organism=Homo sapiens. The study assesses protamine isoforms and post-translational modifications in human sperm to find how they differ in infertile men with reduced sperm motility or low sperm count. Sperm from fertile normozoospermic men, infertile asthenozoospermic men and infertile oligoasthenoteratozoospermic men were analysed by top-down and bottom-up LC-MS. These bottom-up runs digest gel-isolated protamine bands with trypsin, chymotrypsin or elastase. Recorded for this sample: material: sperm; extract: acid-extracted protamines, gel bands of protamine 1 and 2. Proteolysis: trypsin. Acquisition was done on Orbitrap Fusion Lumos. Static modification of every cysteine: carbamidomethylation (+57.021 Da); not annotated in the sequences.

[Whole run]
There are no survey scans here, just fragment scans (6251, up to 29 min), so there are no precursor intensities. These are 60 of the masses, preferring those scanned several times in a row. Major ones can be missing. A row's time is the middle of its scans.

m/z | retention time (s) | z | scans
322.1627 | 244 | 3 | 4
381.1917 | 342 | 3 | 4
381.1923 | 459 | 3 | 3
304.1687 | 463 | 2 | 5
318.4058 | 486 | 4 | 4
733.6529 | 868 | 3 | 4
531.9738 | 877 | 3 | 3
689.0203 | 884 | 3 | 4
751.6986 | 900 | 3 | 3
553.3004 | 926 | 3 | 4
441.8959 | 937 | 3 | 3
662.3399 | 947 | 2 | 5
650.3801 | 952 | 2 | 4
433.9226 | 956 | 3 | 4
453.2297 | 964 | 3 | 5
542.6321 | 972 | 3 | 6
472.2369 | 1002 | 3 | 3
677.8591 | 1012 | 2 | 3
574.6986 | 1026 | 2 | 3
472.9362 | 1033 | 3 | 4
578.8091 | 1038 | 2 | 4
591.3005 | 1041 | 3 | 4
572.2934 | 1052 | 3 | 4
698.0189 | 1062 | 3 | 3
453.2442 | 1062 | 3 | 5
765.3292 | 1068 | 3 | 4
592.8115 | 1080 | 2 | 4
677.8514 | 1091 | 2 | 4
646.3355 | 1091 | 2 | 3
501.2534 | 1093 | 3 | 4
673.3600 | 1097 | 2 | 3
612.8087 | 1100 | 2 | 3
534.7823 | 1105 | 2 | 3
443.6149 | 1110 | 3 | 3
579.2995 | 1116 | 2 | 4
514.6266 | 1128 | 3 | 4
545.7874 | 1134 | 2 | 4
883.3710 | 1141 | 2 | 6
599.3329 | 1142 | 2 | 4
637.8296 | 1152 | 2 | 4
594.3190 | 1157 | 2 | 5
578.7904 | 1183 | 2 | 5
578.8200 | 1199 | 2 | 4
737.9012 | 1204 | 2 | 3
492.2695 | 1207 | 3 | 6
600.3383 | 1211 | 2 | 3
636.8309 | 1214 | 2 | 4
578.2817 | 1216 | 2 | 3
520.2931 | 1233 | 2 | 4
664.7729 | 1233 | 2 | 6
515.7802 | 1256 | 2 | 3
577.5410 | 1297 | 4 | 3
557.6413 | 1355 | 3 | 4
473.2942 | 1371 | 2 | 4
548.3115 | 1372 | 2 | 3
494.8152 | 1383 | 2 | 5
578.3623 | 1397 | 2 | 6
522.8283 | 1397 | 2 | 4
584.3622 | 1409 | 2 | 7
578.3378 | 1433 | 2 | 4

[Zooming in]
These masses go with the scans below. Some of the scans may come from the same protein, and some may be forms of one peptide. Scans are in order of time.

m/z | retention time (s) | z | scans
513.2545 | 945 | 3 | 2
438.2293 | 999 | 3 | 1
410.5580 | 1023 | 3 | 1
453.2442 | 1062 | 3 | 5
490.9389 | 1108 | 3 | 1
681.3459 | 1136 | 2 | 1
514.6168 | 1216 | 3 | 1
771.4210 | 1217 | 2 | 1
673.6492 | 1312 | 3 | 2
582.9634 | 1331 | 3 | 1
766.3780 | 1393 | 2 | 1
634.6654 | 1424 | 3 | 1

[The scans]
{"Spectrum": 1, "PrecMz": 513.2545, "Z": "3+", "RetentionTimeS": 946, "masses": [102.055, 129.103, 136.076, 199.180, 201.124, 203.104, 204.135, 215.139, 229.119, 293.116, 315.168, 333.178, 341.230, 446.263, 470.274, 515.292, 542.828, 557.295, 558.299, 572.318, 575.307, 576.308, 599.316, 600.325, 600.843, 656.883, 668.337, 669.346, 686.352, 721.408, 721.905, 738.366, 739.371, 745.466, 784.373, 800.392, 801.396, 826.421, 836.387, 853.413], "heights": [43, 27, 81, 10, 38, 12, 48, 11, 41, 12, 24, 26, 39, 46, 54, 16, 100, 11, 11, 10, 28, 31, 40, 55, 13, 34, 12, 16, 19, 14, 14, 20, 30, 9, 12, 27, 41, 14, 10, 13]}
Plausible peptides:
  RALEESNYELEGK, probability 99%
Fragment annotation: y2 204.135, y3 333.178, y4 446.263, y5 575.307, y6 738.366, b3 341.230, b4 470.274, b5 599.316, b6 686.352, b7 800.392, y1-H2O 129.103, y3-H2O 315.168, y5-H2O 557.295, b6-H2O 668.337, internal YE 293.116, immonium E 102.055, immonium Y 136.076

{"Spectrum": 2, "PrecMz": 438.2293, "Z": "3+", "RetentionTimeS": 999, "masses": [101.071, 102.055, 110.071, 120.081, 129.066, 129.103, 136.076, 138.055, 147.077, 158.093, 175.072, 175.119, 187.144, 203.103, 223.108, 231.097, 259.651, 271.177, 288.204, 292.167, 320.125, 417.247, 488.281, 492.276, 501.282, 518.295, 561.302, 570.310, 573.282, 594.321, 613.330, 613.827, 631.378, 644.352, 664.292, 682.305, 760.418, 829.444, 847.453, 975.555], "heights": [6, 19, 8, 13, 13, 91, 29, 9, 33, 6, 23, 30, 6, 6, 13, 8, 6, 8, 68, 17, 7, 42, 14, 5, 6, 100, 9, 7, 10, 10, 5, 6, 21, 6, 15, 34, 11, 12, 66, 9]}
Plausible peptides:
  SSYKSEITELR, probability 99%
Fragment annotation: y1 175.119, y2 288.204, y3 417.247, y4 518.295, y4^2 259.651, y5 631.378, y6 760.418, y7 847.453, y8 975.555, y8^2 488.281, y10^2 613.330, b2 175.072, b6 682.305, y1-NH3 158.093, y2-NH3 271.177, y7-H2O 829.444, y9-NH3^2 561.302, b3-H2O 320.125, b6-H2O 664.292, a2 147.077, internal TE-CO 203.103, internal TE 231.097, internal YK 292.167, immonium E 102.055, immonium Y 136.076, y10^2 iso1 613.827

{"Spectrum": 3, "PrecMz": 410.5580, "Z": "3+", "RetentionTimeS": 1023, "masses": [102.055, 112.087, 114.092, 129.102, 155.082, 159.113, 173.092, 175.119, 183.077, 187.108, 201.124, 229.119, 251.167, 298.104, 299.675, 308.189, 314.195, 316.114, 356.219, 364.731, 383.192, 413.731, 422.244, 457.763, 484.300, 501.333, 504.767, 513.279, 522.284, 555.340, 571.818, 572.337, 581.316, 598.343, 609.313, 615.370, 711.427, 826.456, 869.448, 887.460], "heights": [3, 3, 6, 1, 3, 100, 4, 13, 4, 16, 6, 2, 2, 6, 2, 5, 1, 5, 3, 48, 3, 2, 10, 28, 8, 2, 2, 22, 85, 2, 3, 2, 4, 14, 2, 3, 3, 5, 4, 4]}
Plausible peptides:
  SVEADINGLRR, probability 99%
Fragment annotation: y1 175.119, y4^2 251.167, y5 615.370, y5^2 308.189, y6^2 364.731, y7^2 422.244, y8^2 457.763, y9^2 522.284, y10^2 571.818, b2 187.108, y2-NH3 314.195, y4-NH3 484.300, y5-NH3 598.343, y5-NH3^2 299.675, y6-NH3 711.427, y6-NH3^2 356.219, y7-NH3 826.456, y7-NH3^2 413.731, y9-H2O^2 513.279, a2 159.113, internal VE-CO 201.124, internal VE 229.119, internal EAD-H2O 298.104, internal EAD 316.114, immonium E 102.055, immonium R-NH3 112.087

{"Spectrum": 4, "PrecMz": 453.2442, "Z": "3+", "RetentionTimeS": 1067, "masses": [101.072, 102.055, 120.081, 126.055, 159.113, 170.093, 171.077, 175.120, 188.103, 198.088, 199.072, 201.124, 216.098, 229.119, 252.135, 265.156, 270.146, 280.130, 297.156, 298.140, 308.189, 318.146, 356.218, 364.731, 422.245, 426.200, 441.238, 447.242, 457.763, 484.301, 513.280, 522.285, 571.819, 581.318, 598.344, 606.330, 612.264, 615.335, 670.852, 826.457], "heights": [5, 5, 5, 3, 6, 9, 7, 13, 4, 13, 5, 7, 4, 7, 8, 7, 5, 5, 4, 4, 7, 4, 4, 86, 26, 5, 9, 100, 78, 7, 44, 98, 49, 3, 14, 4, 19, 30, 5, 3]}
Against scan 3, this peptide measures about 128.06 Da heavier. The peaks in common include scan 3's y1, y5^2, y6^2, y7^2, y8^2, y9^2 and y10^2.
Plausible peptides:
  QSVEADINGLRR, probability 99%
Fragment annotation: y1 175.120, y5^2 308.189, y6^2 364.731, y7^2 422.245, y8^2 457.763, y9^2 522.285, y10^2 571.819, y11^2 615.335, b2 216.098, y4-NH3 484.301, y5-NH3 598.344, y6-NH3^2 356.218, y7-NH3 826.457, y9-H2O^2 513.280, y11-H2O^2 606.330, b2-H2O 198.088, b2-NH3 199.072, b3-H2O 297.156, b3-NH3 298.140, b4-H2O 426.200, b6-H2O 612.264, a1 101.072, a2 188.103, parent-H2O^3 447.242, internal VE-CO 201.124, internal VE 229.119, immonium E 102.055

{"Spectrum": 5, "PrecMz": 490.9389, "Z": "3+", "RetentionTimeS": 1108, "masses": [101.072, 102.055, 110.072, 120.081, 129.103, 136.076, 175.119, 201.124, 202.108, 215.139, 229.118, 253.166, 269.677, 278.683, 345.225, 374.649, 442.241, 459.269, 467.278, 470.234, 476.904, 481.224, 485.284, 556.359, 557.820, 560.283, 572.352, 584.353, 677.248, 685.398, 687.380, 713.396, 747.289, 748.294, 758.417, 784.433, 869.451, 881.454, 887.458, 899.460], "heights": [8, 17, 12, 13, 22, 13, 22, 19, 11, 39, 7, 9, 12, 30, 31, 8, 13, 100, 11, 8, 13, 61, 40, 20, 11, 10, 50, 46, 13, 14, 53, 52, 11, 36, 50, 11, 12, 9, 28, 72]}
Plausible peptides:
  LRQSVEADINGLR, probability 99%
Fragment annotation: y1 175.119, y3 345.225, y4 459.269, y5 572.352, y6 687.380, y7 758.417, y8 887.458, b4 485.284, b5 584.353, b6 713.396, b7 784.433, b8 899.460, y4-NH3 442.241, y8-H2O 869.451, b2-NH3 253.166, b4-H2O 467.278, b8-H2O 881.454, a5 556.359, a6 685.398, internal VE-CO 201.124, internal VE 229.118, immonium Q 101.072, immonium E 102.055

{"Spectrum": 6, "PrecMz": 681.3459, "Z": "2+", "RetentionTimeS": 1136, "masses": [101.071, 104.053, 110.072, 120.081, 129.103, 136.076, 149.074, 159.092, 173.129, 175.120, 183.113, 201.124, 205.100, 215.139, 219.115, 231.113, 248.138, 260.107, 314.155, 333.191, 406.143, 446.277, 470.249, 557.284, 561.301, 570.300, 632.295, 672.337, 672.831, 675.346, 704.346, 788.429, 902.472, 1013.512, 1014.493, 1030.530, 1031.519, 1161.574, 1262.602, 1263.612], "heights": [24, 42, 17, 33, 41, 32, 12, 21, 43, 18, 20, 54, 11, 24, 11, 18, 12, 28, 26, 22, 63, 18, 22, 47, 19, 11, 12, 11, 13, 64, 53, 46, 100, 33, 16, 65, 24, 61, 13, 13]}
Plausible peptides:
  VTMQNLNDRLAS, probability 99%
Fragment annotation: y4 446.277, y5 561.301, y6 675.346, y7 788.429, y8 902.472, y9 1030.530, y10 1161.574, b2 201.124, y9-NH3 1013.512, b2-H2O 183.113, b3-H2O 314.155, a2 173.129, parent-H2O^2 672.337, parent-NH3^2 672.831, internal MQ 260.107, immonium Q 101.071, immonium M 104.053

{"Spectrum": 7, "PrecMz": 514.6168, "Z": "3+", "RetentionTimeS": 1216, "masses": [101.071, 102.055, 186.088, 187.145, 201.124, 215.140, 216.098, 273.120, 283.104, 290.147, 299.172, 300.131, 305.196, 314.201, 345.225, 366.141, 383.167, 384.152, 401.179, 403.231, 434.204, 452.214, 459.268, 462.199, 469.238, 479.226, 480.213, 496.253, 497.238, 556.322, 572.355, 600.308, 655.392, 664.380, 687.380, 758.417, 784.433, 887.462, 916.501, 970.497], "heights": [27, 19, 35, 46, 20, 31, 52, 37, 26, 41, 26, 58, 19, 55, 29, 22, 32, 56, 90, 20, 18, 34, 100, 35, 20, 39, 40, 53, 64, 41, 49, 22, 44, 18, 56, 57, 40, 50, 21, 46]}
Against scan 5, the neutral mass is about 71.03 Da heavier. Shared peaks include that scan's y3, y4, y5, y6, y7 and y8. Moved by the same mass: scan 5's b4 to 556.322 (b5 here), b5 to 655.392 (b6 here), b6 to 784.433 (b7 here), b8 to 970.497 (b9 here).
Plausible peptides:
  ALRQSVEADINGLR, probability 99%
Fragment annotation: y3 345.225, y4 459.268, y5 572.355, y6 687.380, y7 758.417, y8 887.462, b5 556.322, b6 655.392, b7 784.433, b9 970.497, immonium Q 101.071, immonium E 102.055

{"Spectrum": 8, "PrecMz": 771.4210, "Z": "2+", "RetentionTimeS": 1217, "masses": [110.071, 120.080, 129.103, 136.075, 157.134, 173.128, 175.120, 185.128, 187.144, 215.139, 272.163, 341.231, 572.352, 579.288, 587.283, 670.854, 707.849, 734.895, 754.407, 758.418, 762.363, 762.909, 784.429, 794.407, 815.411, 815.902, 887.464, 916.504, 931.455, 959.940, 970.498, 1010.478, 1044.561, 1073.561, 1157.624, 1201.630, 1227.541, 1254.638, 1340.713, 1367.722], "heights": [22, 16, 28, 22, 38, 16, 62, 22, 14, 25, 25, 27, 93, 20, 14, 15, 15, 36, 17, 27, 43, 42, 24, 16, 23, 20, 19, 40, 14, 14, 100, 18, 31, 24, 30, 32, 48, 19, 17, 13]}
Same neutral mass as scan 7, at another charge and at about the same time. Recurring here: scan 7's b7, b9, y5, y7 and y8.
Plausible peptides:
  ALRQSVEADINGLR, probability 99%
Fragment annotation: y1 175.120, y5 572.352, y7 758.418, y8 887.464, y10 1073.561, y11 1201.630, b2 185.128, b3 341.231, b7 784.429, b9 970.498, b12 1254.638, b13 1367.722, y12-NH3 1340.713, y12-NH3^2 670.854, a2 157.134, parent-NH3^2 762.909

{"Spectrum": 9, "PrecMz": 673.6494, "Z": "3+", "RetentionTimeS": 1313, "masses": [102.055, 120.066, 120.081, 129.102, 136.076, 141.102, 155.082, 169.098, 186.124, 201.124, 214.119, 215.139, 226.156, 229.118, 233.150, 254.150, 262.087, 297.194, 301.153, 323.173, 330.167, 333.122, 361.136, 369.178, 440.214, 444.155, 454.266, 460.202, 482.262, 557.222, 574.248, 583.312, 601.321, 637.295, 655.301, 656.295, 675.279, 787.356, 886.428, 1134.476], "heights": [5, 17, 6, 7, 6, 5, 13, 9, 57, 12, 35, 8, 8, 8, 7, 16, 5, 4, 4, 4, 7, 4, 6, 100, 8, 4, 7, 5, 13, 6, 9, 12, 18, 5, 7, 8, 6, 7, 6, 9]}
Plausible peptides:
  NVSTGDVNVEM[Oxidation]NAAPGVDLT, probability 90%
Fragment annotation: y1 120.066, y2 233.150, y6 601.321, b2 214.119, b3 301.153, b6 574.248, b8 787.356, b9 886.428, y1-H2O 102.055, y2-H2O 215.139, y3-H2O 330.167, y6-H2O 583.312, b6-NH3 557.222, b7-H2O 655.301, b7-NH3 656.295, a2 186.124, internal AP-CO 141.102, internal PG 155.082, internal AP 169.098, internal VE-CO 201.124, internal VE 229.118, internal PGV 254.150, internal M[Oxidation]N 262.087, internal M[Oxidation]NA 333.122, internal STGD 361.136, internal PGVD 369.178, internal PGVDL 482.262

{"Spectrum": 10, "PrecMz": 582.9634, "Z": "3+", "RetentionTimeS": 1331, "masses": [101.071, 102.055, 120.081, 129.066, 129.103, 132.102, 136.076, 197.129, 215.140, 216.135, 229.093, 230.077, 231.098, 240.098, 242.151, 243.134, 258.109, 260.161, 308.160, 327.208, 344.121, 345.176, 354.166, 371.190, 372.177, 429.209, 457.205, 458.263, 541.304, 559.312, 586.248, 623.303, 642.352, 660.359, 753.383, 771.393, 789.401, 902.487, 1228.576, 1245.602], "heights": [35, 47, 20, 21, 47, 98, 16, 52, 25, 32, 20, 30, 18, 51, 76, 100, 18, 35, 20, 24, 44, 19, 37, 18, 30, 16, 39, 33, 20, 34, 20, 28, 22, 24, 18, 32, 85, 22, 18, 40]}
Plausible peptides:
  SKELTTEIDNNIEQI, probability 99%
Fragment annotation: y1 132.102, y2 260.161, b2 216.135, b3 345.176, b4 458.263, b5 559.312, b6 660.359, b7 789.401, b8 902.487, b11 1245.602, b11^2 623.303, y2-H2O 242.151, y2-NH3 243.134, y3-H2O 371.190, y3-NH3 372.177, b5-H2O 541.304, b6-H2O 642.352, b7-H2O 771.393, b11-NH3 1228.576, internal LT-H2O 197.129, internal LT 215.140, internal NN 229.093, internal DN 230.077, internal TE 231.098, internal EQ-H2O 240.098, internal EQ 258.109, internal DNN 344.121, internal IDNN 457.205, immonium Q 101.071, immonium E 102.055

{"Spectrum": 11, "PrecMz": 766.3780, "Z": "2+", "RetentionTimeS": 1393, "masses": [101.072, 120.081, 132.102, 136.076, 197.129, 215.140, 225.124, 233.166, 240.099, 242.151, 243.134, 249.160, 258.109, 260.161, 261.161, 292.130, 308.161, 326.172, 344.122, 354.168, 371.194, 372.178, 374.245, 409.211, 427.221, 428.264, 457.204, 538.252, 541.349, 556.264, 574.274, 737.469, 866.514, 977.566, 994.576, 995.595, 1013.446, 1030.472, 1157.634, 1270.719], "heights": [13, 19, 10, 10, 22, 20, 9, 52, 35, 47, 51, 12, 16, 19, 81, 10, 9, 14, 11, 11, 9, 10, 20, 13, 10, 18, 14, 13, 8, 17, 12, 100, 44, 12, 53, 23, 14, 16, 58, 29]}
Compared with scan 10, the neutral mass is about 215.13 Da lighter. The peaks in common include that scan's y1 and y2. Moved by the same mass: that scan's b4 to 243.134 (b2 here), b7 to 574.274 (b5 here), b11 to 1030.472 (b9 here).
Plausible peptides:
  ELTTEIDNNIEQI, probability 90%
Fragment annotation: y1 132.102, y2 260.161, b2 243.134, b5 574.274, b9 1030.472, y2-H2O 242.151, y3-H2O 371.194, y3-NH3 372.178, b2-H2O 225.124, b3-H2O 326.172, b4-H2O 427.221, b5-H2O 556.264, b9-NH3 1013.446, a2 215.140, internal DNN 344.122, internal IDNN 457.204, immonium Q 101.072

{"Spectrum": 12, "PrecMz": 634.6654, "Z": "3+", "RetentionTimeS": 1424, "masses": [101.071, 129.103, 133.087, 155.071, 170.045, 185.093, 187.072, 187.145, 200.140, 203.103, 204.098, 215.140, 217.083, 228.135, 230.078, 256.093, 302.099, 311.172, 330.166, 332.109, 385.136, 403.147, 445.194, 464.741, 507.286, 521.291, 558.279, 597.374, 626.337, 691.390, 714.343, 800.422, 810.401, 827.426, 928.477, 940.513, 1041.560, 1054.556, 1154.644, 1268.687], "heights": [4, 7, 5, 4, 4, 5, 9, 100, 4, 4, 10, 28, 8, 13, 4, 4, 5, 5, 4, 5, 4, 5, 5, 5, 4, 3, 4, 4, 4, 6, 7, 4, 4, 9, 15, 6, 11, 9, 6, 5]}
Plausible peptides:
  TIDDLKNQILNLTTDNA, probability 99%
Fragment annotation: y2 204.098, b2 215.140, b3 330.166, b4 445.194, b5 558.279, b7 800.422, b8 928.477, b8^2 464.741, b9 1041.560, b10 1154.644, b11 1268.687, b12^2 691.390, y2-NH3 187.072, y3-NH3 302.099, y4-NH3 403.147, b11-NH3^2 626.337, a2 187.145, internal TT-H2O 185.093, internal LN-CO 200.140, internal TT 203.103, internal TD 217.083, internal LN 228.135, internal DN 230.078, immonium Q 101.071

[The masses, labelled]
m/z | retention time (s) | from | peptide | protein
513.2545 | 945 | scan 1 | RALEESNYELEGK | KRT10 (or a close relative), a contaminant
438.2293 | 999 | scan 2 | SSYKSEITELR | KRT10 (or a close relative), a contaminant
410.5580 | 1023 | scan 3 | SVEADINGLRR | KRT10 (or a close relative), a contaminant
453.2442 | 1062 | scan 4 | QSVEADINGLRR | KRT10 (or a close relative), a contaminant
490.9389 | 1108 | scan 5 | LRQSVEADINGLR | KRT10 (or a close relative), a contaminant
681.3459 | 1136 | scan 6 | VTMQNLNDRLAS | KRT10 (or a close relative), a contaminant
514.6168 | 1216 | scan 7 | ALRQSVEADINGLR | KRT10 (or a close relative), a contaminant
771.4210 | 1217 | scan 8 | ALRQSVEADINGLR | KRT10 (or a close relative), a contaminant
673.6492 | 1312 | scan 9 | NVSTGDVNVEM[Oxidation]NAAPGVDLT | KRT10 (or a close relative), a contaminant
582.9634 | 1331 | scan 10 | SKELTTEIDNNIEQI | KRT10 (or a close relative), a contaminant
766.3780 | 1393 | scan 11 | ELTTEIDNNIEQI | KRT10 (or a close relative), a contaminant
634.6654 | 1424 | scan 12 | TIDDLKNQILNLTTDNA | KRT10 (or a close relative), a contaminant

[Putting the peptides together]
- Scans 1, 2, 3, 4, 5, 6, 7, 8, 9, 10, 11 and 12: 11 peptides of Keratin, type I cytoskeletal 10 (KRT10, P13645), a common contaminant. These scans cover residues 148-159, 165-177, 202-218, 243-257, 296-315 and 344-369 of its 584 residues. 5 of the peptides could also come from a close relative.